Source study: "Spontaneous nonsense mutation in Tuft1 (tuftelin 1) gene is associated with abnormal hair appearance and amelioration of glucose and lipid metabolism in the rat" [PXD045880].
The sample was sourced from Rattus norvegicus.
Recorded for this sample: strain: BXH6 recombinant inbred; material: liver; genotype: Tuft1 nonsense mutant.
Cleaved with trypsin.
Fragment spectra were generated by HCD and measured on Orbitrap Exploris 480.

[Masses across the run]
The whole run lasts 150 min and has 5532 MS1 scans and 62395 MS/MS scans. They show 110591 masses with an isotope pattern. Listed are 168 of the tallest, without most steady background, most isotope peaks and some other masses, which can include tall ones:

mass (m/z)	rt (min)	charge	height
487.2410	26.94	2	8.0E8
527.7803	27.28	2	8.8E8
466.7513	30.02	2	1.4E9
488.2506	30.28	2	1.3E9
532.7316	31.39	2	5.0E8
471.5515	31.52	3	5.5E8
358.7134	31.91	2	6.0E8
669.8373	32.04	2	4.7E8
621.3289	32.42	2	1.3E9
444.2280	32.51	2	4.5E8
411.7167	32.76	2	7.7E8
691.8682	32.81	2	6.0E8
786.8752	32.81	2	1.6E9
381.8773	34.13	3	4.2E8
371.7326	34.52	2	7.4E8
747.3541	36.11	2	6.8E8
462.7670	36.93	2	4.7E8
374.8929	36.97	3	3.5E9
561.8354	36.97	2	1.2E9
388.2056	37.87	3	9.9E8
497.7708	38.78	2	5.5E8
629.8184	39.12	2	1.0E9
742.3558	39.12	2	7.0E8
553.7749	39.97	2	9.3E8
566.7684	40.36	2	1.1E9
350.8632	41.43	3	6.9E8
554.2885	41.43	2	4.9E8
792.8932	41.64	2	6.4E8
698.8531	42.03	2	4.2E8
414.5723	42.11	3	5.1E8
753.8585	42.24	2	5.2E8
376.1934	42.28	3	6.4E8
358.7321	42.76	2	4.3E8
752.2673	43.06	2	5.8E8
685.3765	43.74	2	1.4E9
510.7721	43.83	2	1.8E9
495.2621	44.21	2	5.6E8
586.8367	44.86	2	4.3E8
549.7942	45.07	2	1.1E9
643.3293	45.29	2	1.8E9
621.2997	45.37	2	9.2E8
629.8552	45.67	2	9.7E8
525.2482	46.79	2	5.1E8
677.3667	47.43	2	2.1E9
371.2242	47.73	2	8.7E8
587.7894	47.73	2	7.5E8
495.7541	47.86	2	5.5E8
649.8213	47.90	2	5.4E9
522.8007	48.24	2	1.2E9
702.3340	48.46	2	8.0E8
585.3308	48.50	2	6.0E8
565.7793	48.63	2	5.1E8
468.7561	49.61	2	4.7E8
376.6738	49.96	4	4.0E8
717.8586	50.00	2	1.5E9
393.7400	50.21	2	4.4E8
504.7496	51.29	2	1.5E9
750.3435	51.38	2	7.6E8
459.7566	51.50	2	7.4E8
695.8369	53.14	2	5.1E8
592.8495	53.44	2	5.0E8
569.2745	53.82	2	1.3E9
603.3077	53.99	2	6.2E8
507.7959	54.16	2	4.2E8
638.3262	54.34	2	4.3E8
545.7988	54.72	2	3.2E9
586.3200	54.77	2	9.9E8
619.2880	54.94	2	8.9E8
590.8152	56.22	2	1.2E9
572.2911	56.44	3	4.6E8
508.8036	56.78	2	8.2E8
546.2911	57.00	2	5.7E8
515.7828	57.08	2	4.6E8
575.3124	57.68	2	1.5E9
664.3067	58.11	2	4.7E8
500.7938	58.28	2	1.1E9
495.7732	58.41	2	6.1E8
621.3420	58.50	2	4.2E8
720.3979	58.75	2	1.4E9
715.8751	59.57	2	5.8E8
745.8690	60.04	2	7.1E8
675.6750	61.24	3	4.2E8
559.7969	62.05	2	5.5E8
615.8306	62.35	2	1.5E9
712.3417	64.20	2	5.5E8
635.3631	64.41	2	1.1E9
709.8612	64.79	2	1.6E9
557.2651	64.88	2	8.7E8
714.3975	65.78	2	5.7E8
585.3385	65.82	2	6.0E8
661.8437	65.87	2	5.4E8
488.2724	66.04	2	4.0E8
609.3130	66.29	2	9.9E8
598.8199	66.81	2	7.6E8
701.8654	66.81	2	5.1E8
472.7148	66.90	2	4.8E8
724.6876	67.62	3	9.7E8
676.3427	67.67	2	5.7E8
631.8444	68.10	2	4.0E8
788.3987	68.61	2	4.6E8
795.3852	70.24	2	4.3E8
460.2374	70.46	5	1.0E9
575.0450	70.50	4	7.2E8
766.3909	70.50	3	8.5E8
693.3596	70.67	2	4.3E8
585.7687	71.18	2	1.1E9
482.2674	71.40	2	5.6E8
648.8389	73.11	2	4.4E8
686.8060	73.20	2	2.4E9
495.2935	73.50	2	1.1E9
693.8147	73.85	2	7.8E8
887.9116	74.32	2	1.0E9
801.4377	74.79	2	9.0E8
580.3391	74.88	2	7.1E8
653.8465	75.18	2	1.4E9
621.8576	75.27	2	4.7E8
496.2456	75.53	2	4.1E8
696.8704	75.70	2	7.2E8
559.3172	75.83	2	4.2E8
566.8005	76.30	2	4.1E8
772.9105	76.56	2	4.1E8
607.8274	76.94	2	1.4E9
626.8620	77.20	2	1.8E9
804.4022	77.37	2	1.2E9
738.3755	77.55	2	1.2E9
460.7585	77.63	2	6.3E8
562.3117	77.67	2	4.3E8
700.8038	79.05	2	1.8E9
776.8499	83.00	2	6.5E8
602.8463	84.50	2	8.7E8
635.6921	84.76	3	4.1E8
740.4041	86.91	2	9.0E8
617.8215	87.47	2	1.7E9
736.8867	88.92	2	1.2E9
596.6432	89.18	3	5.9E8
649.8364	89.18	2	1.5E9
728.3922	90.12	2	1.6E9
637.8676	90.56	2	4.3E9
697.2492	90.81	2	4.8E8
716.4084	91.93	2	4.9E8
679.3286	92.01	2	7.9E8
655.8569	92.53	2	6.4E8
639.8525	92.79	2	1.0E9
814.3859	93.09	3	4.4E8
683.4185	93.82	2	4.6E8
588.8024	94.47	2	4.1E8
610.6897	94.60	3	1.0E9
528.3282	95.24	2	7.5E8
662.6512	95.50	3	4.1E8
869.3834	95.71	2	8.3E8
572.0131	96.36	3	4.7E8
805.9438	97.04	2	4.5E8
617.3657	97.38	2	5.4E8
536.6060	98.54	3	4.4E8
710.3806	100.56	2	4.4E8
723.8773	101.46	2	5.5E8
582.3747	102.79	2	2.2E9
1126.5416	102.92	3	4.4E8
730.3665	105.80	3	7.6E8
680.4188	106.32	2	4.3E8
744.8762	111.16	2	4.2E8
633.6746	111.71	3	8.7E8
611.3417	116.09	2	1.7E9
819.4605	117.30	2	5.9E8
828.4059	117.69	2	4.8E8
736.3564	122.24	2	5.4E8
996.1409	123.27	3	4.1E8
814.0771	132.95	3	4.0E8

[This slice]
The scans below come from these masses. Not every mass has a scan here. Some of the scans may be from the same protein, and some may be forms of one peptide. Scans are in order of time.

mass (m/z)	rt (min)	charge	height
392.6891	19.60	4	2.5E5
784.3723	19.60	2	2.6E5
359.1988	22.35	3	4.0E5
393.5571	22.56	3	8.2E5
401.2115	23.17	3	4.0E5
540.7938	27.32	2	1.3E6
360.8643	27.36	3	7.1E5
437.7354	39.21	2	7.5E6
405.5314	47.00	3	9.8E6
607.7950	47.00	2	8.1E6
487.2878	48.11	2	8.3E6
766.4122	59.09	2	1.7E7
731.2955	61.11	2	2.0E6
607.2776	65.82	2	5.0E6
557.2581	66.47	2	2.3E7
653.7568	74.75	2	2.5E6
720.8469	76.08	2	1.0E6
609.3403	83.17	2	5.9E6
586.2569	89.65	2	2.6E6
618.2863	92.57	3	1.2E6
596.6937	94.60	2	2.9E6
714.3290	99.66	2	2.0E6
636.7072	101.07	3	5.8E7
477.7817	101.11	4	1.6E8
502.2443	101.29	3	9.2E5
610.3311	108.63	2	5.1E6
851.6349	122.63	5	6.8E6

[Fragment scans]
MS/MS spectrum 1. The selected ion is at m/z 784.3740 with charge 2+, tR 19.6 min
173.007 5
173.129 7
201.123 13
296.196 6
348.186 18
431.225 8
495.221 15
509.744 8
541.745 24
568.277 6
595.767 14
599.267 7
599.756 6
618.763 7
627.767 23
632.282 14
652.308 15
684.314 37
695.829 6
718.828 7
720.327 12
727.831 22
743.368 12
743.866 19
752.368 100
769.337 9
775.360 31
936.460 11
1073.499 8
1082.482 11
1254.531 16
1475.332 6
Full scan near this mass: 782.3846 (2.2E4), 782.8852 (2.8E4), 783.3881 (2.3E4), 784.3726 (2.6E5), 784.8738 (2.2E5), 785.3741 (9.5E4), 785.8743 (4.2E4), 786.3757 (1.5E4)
Fragment ions: 348.186 (y(4)); 495.221 (y(5) +M[Oxidation]); 632.282 (y(6) +H); 769.337 (y(7) +H); 1082.482 (y(10) +GQQ); 541.745 (y(10)^2+); 599.267 (y(11)^2+ +D); 1254.531 (y(12) +G); 627.767 (y(12)^2+); 684.314 (y(13)^2+ +I); 727.831 (y(14)^2+ +S); 201.123 (b(2) +LS); 936.460 (b(9)); 1073.499 (b(10) +H); 431.225 (y(5)-64); 509.744 (y(10)-64^2+); 595.767 (y(12)-64^2+); 618.763 (y(12)-18^2+); 652.308 (y(13)-64^2+); 695.829 (y(14)-64^2+); 718.828 (y(14)-18^2+); 296.196 (b(3)-18); 173.129 (a(2)); 752.368 (p-64^2+); 775.360 (p-18^2+)
What it could be:
* LSIGDGQQHHM[Oxidation]GGSK (99%)
From: Fibrinogen gamma chain (Fgg, P02680)

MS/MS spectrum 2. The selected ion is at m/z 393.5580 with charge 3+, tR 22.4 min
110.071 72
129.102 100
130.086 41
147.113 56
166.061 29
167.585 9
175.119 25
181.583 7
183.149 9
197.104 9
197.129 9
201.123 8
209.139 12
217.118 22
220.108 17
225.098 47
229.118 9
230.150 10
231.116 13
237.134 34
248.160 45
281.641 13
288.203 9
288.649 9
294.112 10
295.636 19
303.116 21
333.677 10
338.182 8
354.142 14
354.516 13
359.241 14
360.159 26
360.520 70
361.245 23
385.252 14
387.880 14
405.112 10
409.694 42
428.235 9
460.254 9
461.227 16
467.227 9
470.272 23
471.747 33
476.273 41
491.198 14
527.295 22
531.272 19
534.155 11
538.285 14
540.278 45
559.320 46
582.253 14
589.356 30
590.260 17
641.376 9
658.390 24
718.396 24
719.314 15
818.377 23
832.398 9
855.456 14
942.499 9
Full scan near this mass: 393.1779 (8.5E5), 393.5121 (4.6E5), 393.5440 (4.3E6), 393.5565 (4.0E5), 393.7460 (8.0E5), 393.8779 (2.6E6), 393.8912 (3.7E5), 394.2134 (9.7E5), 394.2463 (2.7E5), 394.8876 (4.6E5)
Fragment ions: 175.119 (y(1) +R); 288.203 (y(2) +L); 385.252 (y(3) +P); 641.376 (y(5) +QQ); 538.285 (b(4)); 333.677 (b(5)^2+ +Q); 387.880 (p-17^3+); 110.071 (H immonium)
What it could be:
* RFPHQQPLR (90%)
From: Large ribosomal subunit protein mL38 (Mrpl38, Q5PQN9)
Apparently also in the isolation window: VHSHEIDLTK (3+), giving 147.113 (y(1)); 237.134 (b(2)); 248.160 (y(2)); 361.245 (y(3)); 461.227 (b(4)); 476.273 (y(4)); 589.356 (y(5)); 718.396 (y(6)); 818.377 (b(7)); 855.456 (y(7))

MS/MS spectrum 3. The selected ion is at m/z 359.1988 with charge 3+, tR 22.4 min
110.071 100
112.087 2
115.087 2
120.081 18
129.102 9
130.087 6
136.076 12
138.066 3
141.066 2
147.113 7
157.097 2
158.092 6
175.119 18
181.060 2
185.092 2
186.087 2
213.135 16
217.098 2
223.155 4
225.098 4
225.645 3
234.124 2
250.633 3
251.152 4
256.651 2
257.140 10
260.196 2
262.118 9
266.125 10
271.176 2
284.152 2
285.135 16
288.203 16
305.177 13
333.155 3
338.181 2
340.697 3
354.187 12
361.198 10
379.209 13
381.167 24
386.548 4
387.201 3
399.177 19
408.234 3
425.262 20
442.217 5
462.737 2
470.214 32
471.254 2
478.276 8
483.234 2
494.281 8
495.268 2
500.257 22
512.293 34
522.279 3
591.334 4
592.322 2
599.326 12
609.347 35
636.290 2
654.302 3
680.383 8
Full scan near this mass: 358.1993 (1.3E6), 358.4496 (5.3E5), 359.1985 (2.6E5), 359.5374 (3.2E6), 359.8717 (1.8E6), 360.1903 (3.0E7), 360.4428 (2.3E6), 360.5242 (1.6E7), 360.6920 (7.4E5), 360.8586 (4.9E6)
Fragment ions: 175.119 (y(1) +R); 494.281 (y(3) +YR); 591.334 (y(4) +P); 251.152 (b(2) +HL); 338.181 (b(3) +S); 158.092 (y(1)-17); 234.124 (b(4)-18^2+); 223.155 (a(2)); 110.071 (H immonium); 112.087 (R-17 immonium); 120.081 (F immonium); 136.076 (Y immonium)
What it could be:
* HLSFPYRR (90%)
From: Mitochondrial assembly of ribosomal large subunit 1 (Malsu1, D3ZZ37)
Apparently also in the isolation window: HFNAPSHIR (3+), giving 285.135 (b(2)); 288.203 (y(2)); 399.177 (b(3)); 425.262 (y(3)); 470.214 (b(4)); 512.293 (y(4)); 609.347 (y(5)); 654.302 (b(6)); 680.383 (y(6))

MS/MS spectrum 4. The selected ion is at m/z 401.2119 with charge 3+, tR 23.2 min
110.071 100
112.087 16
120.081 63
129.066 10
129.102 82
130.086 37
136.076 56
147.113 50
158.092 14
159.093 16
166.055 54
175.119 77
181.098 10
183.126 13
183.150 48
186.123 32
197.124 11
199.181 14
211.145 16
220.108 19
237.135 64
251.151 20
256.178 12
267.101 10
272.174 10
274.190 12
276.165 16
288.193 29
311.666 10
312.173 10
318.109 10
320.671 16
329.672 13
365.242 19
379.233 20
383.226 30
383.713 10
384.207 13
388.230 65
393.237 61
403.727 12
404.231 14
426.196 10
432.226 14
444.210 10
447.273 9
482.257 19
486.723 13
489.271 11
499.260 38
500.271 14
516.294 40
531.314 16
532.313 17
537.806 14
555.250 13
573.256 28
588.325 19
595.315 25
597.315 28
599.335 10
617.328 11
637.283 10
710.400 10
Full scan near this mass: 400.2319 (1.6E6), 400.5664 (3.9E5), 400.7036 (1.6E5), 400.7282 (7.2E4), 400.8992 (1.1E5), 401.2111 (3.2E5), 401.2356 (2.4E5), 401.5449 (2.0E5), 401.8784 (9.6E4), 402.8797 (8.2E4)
Fragment ions: 175.119 (y(1) +R); 274.190 (y(2) +V); 388.230 (y(3) +N); 516.294 (y(4) +Q); 186.123 (b(2) +GK); 444.210 (b(4) +EE); 573.256 (b(5) +E); 158.092 (y(1)-17); 256.178 (y(2)-18); 499.260 (y(4)-17); 426.196 (b(4)-18); 555.250 (b(5)-18); 112.087 (R-17 immonium)
What it could be:
* GKEEELQNVR (99%)
From: GRIP1-associated protein 1 (Gripap1, Q9JHZ4)

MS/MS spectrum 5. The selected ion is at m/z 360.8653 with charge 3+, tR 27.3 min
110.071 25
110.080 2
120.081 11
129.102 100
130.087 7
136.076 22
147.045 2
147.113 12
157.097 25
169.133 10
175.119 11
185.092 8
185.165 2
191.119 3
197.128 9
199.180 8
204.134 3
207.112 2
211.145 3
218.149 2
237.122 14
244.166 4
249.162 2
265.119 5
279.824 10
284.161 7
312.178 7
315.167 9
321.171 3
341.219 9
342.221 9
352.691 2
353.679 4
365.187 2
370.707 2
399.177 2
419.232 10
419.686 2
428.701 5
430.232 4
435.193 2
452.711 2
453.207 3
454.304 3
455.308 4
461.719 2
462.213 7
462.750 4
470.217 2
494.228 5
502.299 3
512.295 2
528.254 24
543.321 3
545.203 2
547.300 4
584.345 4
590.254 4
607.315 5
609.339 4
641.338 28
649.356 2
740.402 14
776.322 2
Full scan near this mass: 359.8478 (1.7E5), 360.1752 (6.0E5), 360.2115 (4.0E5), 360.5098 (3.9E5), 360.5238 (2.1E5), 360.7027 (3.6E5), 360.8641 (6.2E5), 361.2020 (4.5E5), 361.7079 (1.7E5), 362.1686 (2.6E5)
Fragment ions: 175.119 (y(1) +R); 312.178 (y(2) +H); 528.254 (y(4) +SE); 641.338 (y(5) +I); 321.171 (y(5)^2+); 740.402 (y(6) +V); 370.707 (y(6)^2+); 419.232 (y(7)^2+ +P); 279.824 (y(7)^3+); 462.750 (y(8)^2+ +S); 157.097 (b(2) +GV); 129.102 (a(2)); 169.133 (PV-28 internal); 185.092 (SP internal); 197.128 (PV internal); 284.161 (VSP internal); 110.071 (H immonium)
What it could be:
* GVSPVISEHR (99%)
From: Ataxin 2 (Atxn2, A0A8I5ZRB2)

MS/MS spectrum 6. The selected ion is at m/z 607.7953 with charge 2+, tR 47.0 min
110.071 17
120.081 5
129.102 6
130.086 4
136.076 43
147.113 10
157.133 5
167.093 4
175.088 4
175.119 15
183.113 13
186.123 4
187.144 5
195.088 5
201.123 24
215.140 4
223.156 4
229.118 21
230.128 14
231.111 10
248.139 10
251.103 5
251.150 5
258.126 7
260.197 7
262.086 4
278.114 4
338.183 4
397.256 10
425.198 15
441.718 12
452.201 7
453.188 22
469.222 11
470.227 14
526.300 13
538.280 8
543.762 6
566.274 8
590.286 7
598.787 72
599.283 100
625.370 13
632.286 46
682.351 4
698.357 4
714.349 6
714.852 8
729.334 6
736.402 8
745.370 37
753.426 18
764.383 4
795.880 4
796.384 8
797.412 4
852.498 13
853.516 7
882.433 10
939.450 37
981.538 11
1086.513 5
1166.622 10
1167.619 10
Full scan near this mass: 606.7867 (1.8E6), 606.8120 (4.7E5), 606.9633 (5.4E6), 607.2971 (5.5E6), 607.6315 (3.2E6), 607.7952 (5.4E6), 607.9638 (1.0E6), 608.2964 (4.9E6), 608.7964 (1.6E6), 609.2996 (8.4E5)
Fragment ions: 175.119 (y(1) +R); 338.183 (y(2) +Y); 469.222 (y(3) +M); 632.286 (y(4) +Y); 745.370 (y(5) +I); 882.433 (y(6) +H); 441.718 (y(6)^2+); 939.450 (y(7) +G); 470.227 (y(7)^2+); 1086.513 (y(8) +F); 543.762 (y(8)^2+); 258.126 (b(2)-18); 452.201 (b(4)-18); 453.188 (b(4)-17); 566.274 (b(5)-17); 729.334 (b(6)-17); 248.139 (a(2)); 598.787 (p-18^2+); 599.283 (p-17^2+); 167.093 (GH-28 internal); 195.088 (GH internal); 223.156 (HI-28 internal); 251.150 (HI internal); 110.071 (H immonium); 120.081 (F immonium); 136.076 (Y immonium)
What it could be:
* QFGHIYMYR (99%)
From: Urocanate hydratase (Uroc1, D3ZIC2)
Apparently also in the isolation window: LDYGGM[Oxidation]GQEVQVEHIK (3+), giving 147.113 (y(1)); 229.118 (b(2)); 260.197 (y(2)); 397.256 (y(3)); 526.300 (y(4)); 625.370 (y(5)); 753.426 (y(6)); 852.498 (y(7)); 981.538 (y(8)); 1166.622 (y(10))

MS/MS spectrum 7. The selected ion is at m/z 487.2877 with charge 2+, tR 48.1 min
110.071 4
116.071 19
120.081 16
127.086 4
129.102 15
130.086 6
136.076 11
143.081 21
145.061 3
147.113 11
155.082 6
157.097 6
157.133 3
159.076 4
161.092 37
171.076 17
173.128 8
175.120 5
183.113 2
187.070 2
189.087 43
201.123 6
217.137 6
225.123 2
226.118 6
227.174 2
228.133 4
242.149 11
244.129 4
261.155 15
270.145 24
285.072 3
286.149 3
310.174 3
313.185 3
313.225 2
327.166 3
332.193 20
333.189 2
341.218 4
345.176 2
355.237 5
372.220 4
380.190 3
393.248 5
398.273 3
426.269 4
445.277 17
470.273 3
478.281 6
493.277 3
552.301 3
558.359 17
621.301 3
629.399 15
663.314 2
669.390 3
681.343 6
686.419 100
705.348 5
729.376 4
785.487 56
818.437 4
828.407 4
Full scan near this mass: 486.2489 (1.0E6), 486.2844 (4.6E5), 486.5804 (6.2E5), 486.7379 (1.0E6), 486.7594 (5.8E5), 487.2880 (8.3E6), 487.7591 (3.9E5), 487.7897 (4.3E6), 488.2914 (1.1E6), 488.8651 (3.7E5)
Fragment ions: 147.113 (y(1) +K); 261.155 (y(2) +N); 332.193 (y(3) +A); 445.277 (y(4) +L); 558.359 (y(5) +L); 629.399 (y(6) +A); 686.419 (y(7) +G); 785.487 (y(8) +V); 393.248 (y(8)^2+); 189.087 (b(2) +ST); 345.176 (b(4) +VG); 129.102 (y(1)-18); 130.086 (y(1)-17); 244.129 (y(2)-17); 669.390 (y(7)-17); 171.076 (b(2)-18); 270.145 (b(3)-18); 327.166 (b(4)-18); 161.092 (a(2)); 478.281 (p-18^2+); 157.097 (VG internal); 173.128 (TV-28 internal); 183.113 (TV-18 internal); 201.123 (TV internal); 227.174 (LL internal); 228.133 (VGA internal); 242.149 (GAL internal); 341.218 (VGAL internal); 355.237 (GALL internal)
What it could be:
* STVGALLANK (99%)
From: Probable gluconokinase (Idnk, Q32PY9)

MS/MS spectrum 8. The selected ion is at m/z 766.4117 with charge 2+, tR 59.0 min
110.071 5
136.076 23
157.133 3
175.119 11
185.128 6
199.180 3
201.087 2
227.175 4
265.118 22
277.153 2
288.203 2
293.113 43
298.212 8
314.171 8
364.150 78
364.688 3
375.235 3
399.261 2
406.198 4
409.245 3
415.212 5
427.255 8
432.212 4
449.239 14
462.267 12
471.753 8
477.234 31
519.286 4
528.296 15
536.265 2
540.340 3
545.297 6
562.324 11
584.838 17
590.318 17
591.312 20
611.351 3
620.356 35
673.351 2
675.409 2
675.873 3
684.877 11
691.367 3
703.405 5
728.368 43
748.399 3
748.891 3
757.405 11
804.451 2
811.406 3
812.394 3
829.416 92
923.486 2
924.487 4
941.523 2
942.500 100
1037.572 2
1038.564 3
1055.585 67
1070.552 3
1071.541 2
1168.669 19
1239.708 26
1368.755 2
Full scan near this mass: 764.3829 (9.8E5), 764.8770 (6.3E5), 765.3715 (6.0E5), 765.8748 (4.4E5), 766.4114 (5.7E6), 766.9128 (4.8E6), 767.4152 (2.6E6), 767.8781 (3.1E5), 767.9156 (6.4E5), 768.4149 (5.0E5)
Fragment ions: 175.119 (y(1) +R); 288.203 (y(2) +I); 375.235 (y(3) +S); 462.267 (y(4) +S); 591.312 (y(5) +E); 728.368 (y(6) +H); 364.688 (y(6)^2+); 829.416 (y(7) +T); 415.212 (y(7)^2+); 942.500 (y(8) +L); 471.753 (y(8)^2+); 1055.585 (y(9) +L); 528.296 (y(9)^2+); 1168.669 (y(10) +L); 584.838 (y(10)^2+); 1239.708 (y(11) +A); 620.356 (y(11)^2+); 1368.755 (y(12) +E); 684.877 (y(12)^2+); 293.113 (b(2) +YE); 364.150 (b(3) +A); 477.234 (b(4) +L); 590.318 (b(5) +L); 703.405 (b(6) +L); 804.451 (b(7) +T); 1070.552 (b(9) +HE); 811.406 (y(7)-18); 812.394 (y(7)-17); 924.487 (y(8)-18); 1037.572 (y(9)-18); 1038.564 (y(9)-17); 519.286 (y(9)-18^2+); 611.351 (y(11)-18^2+); 675.873 (y(12)-18^2+); 265.118 (a(2)); 449.239 (a(4)); 562.324 (a(5)); 675.409 (a(6)); 757.405 (p-18^2+); 157.133 (AL-28 internal); 185.128 (AL internal); 199.180 (LL-28 internal); 201.087 (EA internal); 227.175 (LL internal); 298.212 (ALL internal); 314.171 (EAL internal); 427.255 (EALL internal); 110.071 (H immonium); 136.076 (Y immonium)
What it could be:
* YEALLLTHESSIR (99%)
From: Fibrinogen gamma chain (Fgg, P02680)

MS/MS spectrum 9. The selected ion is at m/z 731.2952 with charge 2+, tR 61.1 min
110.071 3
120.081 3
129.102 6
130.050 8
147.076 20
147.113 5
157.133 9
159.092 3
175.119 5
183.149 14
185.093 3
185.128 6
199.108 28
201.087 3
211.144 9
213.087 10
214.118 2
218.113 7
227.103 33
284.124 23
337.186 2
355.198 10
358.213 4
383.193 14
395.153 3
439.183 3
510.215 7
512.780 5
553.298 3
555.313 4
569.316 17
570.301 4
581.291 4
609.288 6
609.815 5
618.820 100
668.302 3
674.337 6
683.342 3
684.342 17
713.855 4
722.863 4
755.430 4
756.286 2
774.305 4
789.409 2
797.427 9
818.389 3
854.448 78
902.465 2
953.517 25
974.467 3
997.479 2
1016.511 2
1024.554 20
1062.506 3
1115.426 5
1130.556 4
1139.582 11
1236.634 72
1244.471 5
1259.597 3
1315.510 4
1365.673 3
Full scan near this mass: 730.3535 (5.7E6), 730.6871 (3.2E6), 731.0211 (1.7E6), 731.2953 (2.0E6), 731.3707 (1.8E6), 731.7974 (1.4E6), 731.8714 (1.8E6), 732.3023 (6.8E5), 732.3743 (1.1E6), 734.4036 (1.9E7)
Fragment ions: 147.076 (y(1) +Q); 218.113 (y(2) +A); 774.305 (b(6)); 1115.426 (b(9) +PED); 1244.471 (b(10) +E); 1315.510 (b(11) +A); 130.050 (y(1)-17); 201.087 (y(2)-17); 110.071 (H immonium); 159.092 (W immonium)
What it could be:
* LTWHSC[Methylthio]PEDEAQ (90%)
From: Chromobox 3 (Cbx3, Q5RJK5)

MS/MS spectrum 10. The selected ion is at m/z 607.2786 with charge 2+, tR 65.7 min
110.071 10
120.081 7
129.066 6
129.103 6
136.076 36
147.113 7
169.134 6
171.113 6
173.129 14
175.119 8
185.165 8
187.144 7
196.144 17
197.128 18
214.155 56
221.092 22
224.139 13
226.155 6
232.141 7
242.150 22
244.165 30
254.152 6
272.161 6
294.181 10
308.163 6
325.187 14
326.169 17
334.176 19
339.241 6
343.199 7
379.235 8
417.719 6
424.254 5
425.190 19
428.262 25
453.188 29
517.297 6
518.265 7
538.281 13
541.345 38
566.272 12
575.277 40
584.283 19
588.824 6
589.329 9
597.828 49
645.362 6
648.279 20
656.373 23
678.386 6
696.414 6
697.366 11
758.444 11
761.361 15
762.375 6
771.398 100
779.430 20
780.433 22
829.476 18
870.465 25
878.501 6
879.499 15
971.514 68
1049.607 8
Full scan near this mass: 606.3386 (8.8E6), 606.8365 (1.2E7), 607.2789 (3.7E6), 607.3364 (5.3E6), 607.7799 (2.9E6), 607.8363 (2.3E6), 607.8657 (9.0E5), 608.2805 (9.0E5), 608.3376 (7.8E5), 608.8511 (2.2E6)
Fragment ions: 175.119 (y(1) +R); 648.279 (y(4) +YM[Oxidation]Y); 761.361 (y(5) +I); 453.188 (b(4)); 566.272 (b(5) +I); 584.283 (y(4)-64); 697.366 (y(5)-64); 425.190 (a(4)); 538.281 (a(5)); 575.277 (p-64^2+); 110.071 (H immonium); 120.081 (F immonium); 136.076 (Y immonium)
What it could be:
* [Gln->pyro-Glu]-QFGHIYM[Oxidation]YR (90%)
From: Urocanate hydratase (Uroc1, D3ZIC2)

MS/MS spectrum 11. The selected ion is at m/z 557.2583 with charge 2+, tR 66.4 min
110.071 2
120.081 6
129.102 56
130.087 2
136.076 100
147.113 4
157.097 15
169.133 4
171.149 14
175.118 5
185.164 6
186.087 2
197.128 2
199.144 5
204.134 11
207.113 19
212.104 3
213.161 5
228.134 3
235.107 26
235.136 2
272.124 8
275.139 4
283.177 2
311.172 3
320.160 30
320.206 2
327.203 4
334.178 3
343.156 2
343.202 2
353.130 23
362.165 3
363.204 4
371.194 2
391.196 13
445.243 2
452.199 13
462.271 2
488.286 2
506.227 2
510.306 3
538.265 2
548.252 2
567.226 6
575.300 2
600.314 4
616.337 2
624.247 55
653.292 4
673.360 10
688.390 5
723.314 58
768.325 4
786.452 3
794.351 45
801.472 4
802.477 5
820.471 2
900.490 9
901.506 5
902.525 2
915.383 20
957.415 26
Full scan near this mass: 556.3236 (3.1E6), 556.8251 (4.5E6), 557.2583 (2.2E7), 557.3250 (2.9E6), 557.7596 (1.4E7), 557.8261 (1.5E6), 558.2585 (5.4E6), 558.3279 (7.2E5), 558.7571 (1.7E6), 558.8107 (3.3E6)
Fragment ions: 147.113 (y(1) +K); 204.134 (y(2) +G); 353.130 (y(3) +C[Methylthio]); 452.199 (y(4) +V); 567.226 (y(5) +D); 624.247 (y(6) +G); 723.314 (y(7) +V); 362.165 (y(7)^2+); 794.351 (y(8) +A); 957.415 (y(9) +Y); 157.097 (b(2) +GV); 320.160 (b(3) +Y); 391.196 (b(4) +A); 130.087 (y(1)-17); 129.102 (a(2)); 363.204 (a(4)); 548.252 (p-18^2+); 207.113 (YA-28 internal); 228.134 (AVG internal); 235.107 (YA internal); 272.124 (VGD internal); 334.178 (VYA internal); 371.194 (VGDV internal); 136.076 (Y immonium)
What it could be:
* GVYAVGDVC[Methylthio]GK (99%)
From: Glutathione reductase (Gsr, A0A8I6A0A3)

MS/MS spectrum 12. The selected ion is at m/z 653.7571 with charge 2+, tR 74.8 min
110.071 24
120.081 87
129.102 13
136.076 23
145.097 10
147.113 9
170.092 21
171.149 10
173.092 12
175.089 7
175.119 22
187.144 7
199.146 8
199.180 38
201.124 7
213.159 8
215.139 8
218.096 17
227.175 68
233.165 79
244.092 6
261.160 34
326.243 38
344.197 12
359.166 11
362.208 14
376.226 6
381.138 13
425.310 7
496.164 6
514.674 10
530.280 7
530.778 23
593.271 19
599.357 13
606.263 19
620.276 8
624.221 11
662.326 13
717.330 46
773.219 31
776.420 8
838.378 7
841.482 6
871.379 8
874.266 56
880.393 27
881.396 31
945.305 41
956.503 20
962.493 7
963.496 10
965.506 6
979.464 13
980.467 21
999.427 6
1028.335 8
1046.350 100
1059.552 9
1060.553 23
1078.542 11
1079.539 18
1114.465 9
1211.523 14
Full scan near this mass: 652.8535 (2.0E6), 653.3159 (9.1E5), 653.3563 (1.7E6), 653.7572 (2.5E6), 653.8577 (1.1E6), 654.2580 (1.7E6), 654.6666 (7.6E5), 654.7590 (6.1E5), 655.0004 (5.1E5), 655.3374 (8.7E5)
Fragment ions: 175.119 (y(1) +R); 381.138 (y(3) +C[Methylthio]G); 496.164 (y(4) +D); 624.221 (y(5) +Q); 773.219 (y(6) +C[Methylthio]); 874.266 (y(7) +T); 945.305 (y(8) +A); 1046.350 (y(9) +T); 261.160 (b(2) +FL); 362.208 (b(3) +T); 1028.335 (y(9)-18); 514.674 (y(9)-18^2+); 344.197 (b(3)-18); 233.165 (a(2)); 145.097 (TA-28 internal); 173.092 (TA internal); 187.144 (LT-28 internal); 215.139 (LT internal); 244.092 (QD internal); 120.081 (F immonium)
What it could be:
* FLTATC[Methylthio]QDC[Methylthio]GR (99%)
From: Serine protease hepsin (Hpn, Q05511)

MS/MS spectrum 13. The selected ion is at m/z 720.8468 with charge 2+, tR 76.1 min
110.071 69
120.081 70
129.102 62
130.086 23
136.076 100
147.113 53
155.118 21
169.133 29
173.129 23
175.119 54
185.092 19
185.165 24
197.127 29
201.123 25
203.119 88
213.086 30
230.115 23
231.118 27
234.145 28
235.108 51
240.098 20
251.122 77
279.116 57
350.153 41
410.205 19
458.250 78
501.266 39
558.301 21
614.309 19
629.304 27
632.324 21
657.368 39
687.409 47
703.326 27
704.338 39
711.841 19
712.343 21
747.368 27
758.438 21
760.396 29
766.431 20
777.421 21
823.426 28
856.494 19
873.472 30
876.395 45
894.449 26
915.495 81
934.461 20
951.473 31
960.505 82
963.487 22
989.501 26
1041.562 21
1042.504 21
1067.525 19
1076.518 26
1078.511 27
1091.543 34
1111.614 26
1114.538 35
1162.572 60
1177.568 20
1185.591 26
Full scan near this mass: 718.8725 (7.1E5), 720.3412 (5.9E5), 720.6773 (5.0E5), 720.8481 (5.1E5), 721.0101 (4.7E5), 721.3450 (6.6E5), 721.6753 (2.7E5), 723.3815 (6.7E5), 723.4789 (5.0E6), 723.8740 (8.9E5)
Fragment ions: 147.113 (y(1) +K); 687.409 (y(7)); 758.438 (y(8) +A); 873.472 (y(9) +D); 960.505 (y(10) +S); 1091.543 (y(11) +M); 1162.572 (y(12) +A); 279.116 (b(2) +FM); 350.153 (b(3) +A); 129.102 (y(1)-18); 130.086 (y(1)-17); 251.122 (a(2)); 711.841 (p-18^2+); 712.343 (p-17^2+); 120.081 (F immonium)
What it could be:
* FMAMSDAPSLSVGK (99%)
From: Focadhesin (Focad, F1LU27)

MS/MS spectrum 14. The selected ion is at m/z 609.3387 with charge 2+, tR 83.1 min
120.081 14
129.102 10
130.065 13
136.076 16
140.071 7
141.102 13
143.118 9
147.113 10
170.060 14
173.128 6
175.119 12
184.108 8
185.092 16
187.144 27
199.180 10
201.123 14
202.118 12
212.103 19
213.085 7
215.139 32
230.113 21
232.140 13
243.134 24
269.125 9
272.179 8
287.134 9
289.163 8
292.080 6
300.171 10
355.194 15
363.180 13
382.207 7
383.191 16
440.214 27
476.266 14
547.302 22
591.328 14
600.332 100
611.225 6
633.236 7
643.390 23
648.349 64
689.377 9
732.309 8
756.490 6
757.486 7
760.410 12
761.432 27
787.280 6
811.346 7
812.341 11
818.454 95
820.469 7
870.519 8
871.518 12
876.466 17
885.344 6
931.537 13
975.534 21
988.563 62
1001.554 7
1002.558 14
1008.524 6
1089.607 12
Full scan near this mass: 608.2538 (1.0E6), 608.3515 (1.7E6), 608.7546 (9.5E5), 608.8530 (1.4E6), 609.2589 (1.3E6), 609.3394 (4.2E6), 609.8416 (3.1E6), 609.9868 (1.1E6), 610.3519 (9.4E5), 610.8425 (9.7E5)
Fragment ions: 175.119 (y(1) +R); 232.140 (y(2) +G); 363.180 (y(3) +M); 476.266 (y(4) +L); 547.302 (y(5) +A); 648.349 (y(6) +T); 761.432 (y(7) +L); 818.454 (y(8) +G); 931.537 (y(9) +L); 988.563 (y(10) +G); 1089.607 (y(11) +T); 230.113 (b(2) +QT); 287.134 (b(3) +G); 212.103 (b(2)-18); 213.085 (b(2)-17); 269.125 (b(3)-18); 382.207 (b(4)-18); 383.191 (b(4)-17); 440.214 (b(5)-17); 202.118 (a(2)); 600.332 (p-18^2+); 187.144 (LT-28 internal); 215.139 (LT internal)
What it could be:
* QTGLGLTALMGR (99%)
From: Solute carrier family 22 member 7 (Slc22a7, Q5RLM2)

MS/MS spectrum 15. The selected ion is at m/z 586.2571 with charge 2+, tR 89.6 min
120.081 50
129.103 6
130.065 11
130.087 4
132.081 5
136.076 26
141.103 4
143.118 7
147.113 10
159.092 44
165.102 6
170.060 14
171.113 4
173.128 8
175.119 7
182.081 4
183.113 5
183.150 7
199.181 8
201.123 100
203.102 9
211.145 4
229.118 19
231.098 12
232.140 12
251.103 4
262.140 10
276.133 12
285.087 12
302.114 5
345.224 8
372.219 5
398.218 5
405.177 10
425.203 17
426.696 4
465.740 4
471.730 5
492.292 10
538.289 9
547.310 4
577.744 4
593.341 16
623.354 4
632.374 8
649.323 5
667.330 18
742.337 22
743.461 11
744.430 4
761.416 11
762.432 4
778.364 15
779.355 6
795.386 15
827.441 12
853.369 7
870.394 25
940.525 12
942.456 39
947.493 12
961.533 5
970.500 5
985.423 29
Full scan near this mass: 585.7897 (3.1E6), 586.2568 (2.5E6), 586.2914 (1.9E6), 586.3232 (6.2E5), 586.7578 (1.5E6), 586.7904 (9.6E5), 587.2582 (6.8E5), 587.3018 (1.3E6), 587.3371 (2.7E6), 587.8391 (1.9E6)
Fragment ions: 175.119 (y(1) +R); 232.140 (y(2) +G); 345.224 (y(3) +L); 492.292 (y(4) +F); 593.341 (y(5) +T); 742.337 (y(6) +C[Methylthio]); 870.394 (y(7) +Q); 985.423 (y(8) +D); 302.114 (b(2) +WD); 853.369 (y(7)-17); 426.696 (y(7)-18^2+); 577.744 (p-17^2+); 120.081 (F immonium); 159.092 (W immonium)
What it could be:
* WDQC[Methylthio]TFLGR (99%)
From: Sidoreflexin (Sfxn2, A6JHN0)
Apparently also in the isolation window: DIFQEIYDK (2+), giving 147.113 (y(1)); 229.118 (b(2)); 262.140 (y(2)); 425.203 (y(3)); 538.289 (y(4)); 667.330 (y(5)); 795.386 (y(6)); 942.456 (y(7))

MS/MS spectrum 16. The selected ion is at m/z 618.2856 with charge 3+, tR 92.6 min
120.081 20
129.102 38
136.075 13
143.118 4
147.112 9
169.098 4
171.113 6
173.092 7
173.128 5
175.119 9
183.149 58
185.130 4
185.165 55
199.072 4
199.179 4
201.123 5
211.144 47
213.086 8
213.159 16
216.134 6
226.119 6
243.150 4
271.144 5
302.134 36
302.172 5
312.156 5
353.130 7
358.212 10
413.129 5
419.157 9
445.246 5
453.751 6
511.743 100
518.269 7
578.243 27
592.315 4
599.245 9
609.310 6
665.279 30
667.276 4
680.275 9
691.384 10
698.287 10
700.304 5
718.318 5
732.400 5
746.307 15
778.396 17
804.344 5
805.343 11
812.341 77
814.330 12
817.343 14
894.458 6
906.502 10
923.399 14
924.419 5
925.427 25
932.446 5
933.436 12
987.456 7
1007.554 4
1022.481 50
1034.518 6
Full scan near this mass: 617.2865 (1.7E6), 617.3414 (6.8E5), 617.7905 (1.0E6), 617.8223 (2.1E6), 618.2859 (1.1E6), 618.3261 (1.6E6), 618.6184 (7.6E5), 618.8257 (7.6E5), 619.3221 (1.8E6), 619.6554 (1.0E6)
Fragment ions: 175.119 (y(1) +R); 599.245 (y(4) +FQC[Methylthio]); 746.307 (y(5) +F); 817.343 (y(6) +A); 987.456 (y(8) +GL); 698.287 (b(6)); 923.399 (b(9) +PAG); 680.275 (b(6)-18); 120.081 (F immonium)
What it could be:
* HQEAMTPAGLAFFQC[Methylthio]R (90%)
From: Large ribosomal subunit protein mL38 (Mrpl38, Q5PQN9)
Apparently also in the isolation window: VIPLFSPQC[Methylthio]GK (2+), giving 147.112 (y(1)); 213.159 (b(2)); 353.130 (y(3)); 578.243 (y(5)); 812.341 (y(7)); 925.427 (y(8)); 1022.481 (y(9))

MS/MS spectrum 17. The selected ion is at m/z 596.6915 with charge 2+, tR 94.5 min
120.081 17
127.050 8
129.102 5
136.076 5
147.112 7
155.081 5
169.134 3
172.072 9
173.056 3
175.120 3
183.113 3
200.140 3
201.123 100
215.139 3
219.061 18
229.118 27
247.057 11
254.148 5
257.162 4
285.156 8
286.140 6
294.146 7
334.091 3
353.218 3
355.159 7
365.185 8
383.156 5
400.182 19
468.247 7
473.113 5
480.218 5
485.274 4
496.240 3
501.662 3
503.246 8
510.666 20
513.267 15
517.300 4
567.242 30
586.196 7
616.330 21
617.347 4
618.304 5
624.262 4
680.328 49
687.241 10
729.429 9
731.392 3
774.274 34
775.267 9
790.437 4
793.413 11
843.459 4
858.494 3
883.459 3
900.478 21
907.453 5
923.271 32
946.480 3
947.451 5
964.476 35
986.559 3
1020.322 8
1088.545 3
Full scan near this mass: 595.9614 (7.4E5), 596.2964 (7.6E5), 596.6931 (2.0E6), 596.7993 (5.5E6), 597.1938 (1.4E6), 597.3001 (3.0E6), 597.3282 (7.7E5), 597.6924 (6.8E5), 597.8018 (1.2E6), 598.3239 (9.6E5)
Fragment ions: 175.120 (y(1) +R); 473.113 (y(3) +C[Methylthio]C[Methylthio]); 586.196 (y(4) +I); 687.241 (y(5) +T); 774.274 (y(6) +S); 923.271 (y(7) +C[Methylthio]); 1020.322 (y(8) +P); 510.666 (y(8)^2+); 173.056 (b(2) +GD); 501.662 (y(8)-18^2+)
What it could be:
* GDPC[Methylthio]STIC[Methylthio]C[Methylthio]R (99%)
From: Phospholipase B-like 1 (Plbd1, Q5U2V4)

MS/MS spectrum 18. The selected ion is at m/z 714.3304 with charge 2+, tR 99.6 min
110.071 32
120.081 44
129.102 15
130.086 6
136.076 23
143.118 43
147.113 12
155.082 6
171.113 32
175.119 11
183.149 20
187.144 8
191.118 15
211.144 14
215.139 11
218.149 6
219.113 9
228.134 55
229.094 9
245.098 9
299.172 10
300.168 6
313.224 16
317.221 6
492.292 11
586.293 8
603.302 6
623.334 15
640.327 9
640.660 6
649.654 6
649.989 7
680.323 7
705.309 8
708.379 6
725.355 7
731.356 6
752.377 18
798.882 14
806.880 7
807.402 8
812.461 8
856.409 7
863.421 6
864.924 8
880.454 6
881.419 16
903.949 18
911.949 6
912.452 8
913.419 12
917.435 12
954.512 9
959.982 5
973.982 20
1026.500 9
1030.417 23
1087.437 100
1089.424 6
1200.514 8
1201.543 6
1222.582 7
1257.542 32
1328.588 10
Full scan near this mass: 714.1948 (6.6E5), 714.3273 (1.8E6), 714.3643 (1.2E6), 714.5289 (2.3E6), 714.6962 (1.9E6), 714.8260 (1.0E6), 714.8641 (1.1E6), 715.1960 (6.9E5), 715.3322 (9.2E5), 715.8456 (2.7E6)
Fragment ions: 175.119 (y(1) +R); 492.292 (y(4) +GFL); 623.334 (y(5) +M); 752.377 (y(6) +E); 881.419 (y(7) +E); 1030.417 (y(8) +C[Methylthio]); 1087.437 (y(9) +G); 1200.514 (y(10) +L); 1257.542 (y(11) +G); 1328.588 (y(12) +A); 171.113 (b(2) +VA); 228.134 (b(3) +G); 143.118 (a(2)); 299.172 (AGLG internal); 120.081 (F immonium)
What it could be:
* VAGLGC[Methylthio]EEMGFLR (99%)
From: Serine protease hepsin (Hpn, Q05511)

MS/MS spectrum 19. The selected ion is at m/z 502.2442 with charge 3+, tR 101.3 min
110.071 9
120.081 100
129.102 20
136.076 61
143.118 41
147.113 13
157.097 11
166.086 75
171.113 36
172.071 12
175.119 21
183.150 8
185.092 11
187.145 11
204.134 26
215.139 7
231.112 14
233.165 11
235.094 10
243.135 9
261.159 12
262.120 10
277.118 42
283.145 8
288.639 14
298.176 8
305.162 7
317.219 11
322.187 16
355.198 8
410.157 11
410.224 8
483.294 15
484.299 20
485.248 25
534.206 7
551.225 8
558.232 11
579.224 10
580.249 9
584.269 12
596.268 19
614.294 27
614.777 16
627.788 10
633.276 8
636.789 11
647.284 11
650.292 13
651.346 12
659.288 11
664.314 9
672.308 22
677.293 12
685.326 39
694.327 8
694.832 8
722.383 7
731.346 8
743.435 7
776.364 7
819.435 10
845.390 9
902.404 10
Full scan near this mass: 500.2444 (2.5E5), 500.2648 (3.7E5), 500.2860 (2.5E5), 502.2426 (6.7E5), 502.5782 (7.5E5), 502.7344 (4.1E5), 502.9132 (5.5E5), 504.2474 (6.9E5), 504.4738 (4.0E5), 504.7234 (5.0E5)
Fragment ions: 147.113 (y(1) +K); 651.346 (y(5)); 722.383 (y(6) +A); 819.435 (y(7) +P); 410.224 (y(7)^2+); 261.159 (b(2) +FI); 410.157 (b(3) +C[Methylthio]); 129.102 (y(1)-18); 233.165 (a(2)); 120.081 (F immonium); 136.076 (Y immonium)
What it could be:
* FIC[Methylthio]IYPAYLNNK (90%)
From: Signal recognition particle 19 kDa protein (Srp19, A0A8I6AFH8)

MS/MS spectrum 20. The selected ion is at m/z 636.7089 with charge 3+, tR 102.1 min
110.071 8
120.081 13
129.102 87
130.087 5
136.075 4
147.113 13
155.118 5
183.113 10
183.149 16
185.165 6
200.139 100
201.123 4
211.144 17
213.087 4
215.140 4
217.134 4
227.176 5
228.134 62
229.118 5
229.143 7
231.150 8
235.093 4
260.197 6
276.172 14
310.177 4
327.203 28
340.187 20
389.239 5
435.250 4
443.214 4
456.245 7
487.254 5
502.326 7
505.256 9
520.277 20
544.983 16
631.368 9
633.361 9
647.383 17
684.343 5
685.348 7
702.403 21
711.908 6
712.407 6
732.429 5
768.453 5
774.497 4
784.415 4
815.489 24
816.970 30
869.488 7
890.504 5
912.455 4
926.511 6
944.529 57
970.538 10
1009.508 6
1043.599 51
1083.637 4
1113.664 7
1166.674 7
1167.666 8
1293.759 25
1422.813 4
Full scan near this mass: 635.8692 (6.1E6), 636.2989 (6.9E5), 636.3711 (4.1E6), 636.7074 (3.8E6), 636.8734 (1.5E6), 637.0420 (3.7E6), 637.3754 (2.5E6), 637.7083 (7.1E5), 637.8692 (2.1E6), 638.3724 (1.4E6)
Fragment ions: 147.113 (y(1) +K); 520.277 (y(4) +PFE); 633.361 (y(5) +L); 732.429 (y(6) +V); 869.488 (y(7) +H); 435.250 (y(7)^2+); 970.538 (y(8) +T); 1083.637 (y(9) +I); 1293.759 (y(11) +PL); 647.383 (y(11)^2+); 1422.813 (y(12) +E); 711.908 (y(12)^2+); 768.453 (y(13)^2+ +L); 544.983 (y(14)^3+ +P); 890.504 (y(15)^2+ +F); 276.172 (b(2) +KF); 712.407 (b(6)); 816.970 (b(14)^2+); 129.102 (y(1)-18); 130.087 (y(1)-17); 340.187 (PLE internal); 487.254 (FPLE internal); 110.071 (H immonium); 120.081 (F immonium)
What it could be:
* KFPLEPLITHVLPFEK (99%)
From: Alcohol dehydrogenase 1 (Adh1, P06757)
Apparently also in the isolation window: NLVELAELELK (2+), giving 228.134 (b(2)); 260.197 (y(2)); 327.203 (b(3)); 389.239 (y(3)); 456.245 (b(4)); 502.326 (y(4)); 631.368 (y(5)); 702.403 (y(6)); 815.489 (y(7)); 944.529 (y(8)); 1043.599 (y(9))

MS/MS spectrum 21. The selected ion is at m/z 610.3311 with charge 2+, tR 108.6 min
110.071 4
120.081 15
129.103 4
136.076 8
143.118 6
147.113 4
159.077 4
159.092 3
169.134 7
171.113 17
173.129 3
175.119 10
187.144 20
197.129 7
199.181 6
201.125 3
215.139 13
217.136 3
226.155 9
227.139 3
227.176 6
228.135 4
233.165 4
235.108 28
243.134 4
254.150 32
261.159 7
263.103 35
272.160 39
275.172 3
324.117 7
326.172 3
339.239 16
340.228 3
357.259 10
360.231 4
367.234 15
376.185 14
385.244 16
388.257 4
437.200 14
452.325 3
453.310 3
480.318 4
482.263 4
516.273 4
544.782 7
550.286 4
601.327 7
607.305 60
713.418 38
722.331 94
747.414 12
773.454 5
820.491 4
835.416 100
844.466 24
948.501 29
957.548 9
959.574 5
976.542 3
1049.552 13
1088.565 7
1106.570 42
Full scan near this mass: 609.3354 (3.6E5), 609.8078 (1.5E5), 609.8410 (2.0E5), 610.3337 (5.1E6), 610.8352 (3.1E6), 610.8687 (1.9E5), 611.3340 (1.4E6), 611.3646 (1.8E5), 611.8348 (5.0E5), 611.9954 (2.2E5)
Fragment ions: 175.119 (y(1) +R); 324.117 (y(2) +C[Methylthio]); 437.200 (y(3) +I); 550.286 (y(4) +I); 607.305 (y(5) +G); 722.331 (y(6) +D); 835.416 (y(7) +L); 948.501 (y(8) +L); 1049.552 (y(9) +T); 1106.570 (y(10) +G); 171.113 (b(2) +IG); 272.160 (b(3) +T); 385.244 (b(4) +L); 516.273 (y(9)-18^2+); 1088.565 (y(10)-18); 544.782 (y(10)-18^2+); 254.150 (b(3)-18); 367.234 (b(4)-18); 480.318 (b(5)-18); 143.118 (a(2)); 601.327 (p-18^2+); 159.077 (GT internal); 187.144 (TL-28 internal); 197.129 (TL-18 internal); 199.181 (LL-28 internal); 215.139 (TL internal); 227.176 (LL internal)
What it could be:
* IGTLLDGIIC[Methylthio]R (99%)
From: Tp53rk binding protein (Tprkb, M0RBP8)

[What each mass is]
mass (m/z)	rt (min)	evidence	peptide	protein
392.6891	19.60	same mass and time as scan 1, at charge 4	LSIGDGQQHHM[Oxidation]GGSK	Fgg
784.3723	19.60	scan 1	LSIGDGQQHHM[Oxidation]GGSK	Fgg
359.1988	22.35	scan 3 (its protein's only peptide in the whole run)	HLSFPYRR	Malsu1 (rests on one peptide)
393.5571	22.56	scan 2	RFPHQQPLR	Mrpl38
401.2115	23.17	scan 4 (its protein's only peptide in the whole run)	GKEEELQNVR	Gripap1 (rests on one peptide)
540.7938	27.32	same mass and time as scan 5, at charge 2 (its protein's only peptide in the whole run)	GVSPVISEHR	Atxn2 (rests on one peptide)
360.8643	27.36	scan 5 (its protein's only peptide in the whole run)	GVSPVISEHR	Atxn2 (rests on one peptide)
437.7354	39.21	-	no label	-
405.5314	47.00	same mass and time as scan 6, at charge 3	QFGHIYMYR	Uroc1
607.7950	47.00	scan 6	QFGHIYMYR	Uroc1
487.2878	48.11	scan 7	STVGALLANK	Idnk
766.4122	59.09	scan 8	YEALLLTHESSIR	Fgg
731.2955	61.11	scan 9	LTWHSC[Methylthio]PEDEAQ	Cbx3
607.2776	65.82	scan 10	[Gln->pyro-Glu]-QFGHIYM[Oxidation]YR	Uroc1
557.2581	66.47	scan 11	GVYAVGDVC[Methylthio]GK	Gsr
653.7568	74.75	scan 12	FLTATC[Methylthio]QDC[Methylthio]GR	Hpn
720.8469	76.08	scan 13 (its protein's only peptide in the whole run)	FMAMSDAPSLSVGK	Focad (rests on one peptide)
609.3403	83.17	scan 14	QTGLGLTALMGR	Slc22a7
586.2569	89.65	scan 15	WDQC[Methylthio]TFLGR	Sfxn2
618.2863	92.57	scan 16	HQEAMTPAGLAFFQC[Methylthio]R	Mrpl38
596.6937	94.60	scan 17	GDPC[Methylthio]STIC[Methylthio]C[Methylthio]R	Plbd1
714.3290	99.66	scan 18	VAGLGC[Methylthio]EEMGFLR	Hpn
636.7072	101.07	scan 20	KFPLEPLITHVLPFEK	Adh1
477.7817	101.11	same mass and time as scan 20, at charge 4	KFPLEPLITHVLPFEK	Adh1
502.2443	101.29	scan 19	FIC[Methylthio]IYPAYLNNK	Srp19
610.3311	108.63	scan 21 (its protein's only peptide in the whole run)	IGTLLDGIIC[Methylthio]R	Tprkb (rests on one peptide)
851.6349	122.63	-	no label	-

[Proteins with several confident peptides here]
- Scans 1 and 8: 2 peptides of Fibrinogen gamma chain (Fgg, P02680). These scans cover residues 122-134 and 418-432 of its 445 residues.
- Scans 2 and 16: 2 peptides of Large ribosomal subunit protein mL38 (Mrpl38, Q5PQN9). These scans cover residues 307-322 and 356-364 of its 380 residues.
- Scans 12 and 18: 2 peptides of Serine protease hepsin (Hpn, Q05511). These scans cover residues 84-96 and 144-154 of its 416 residues.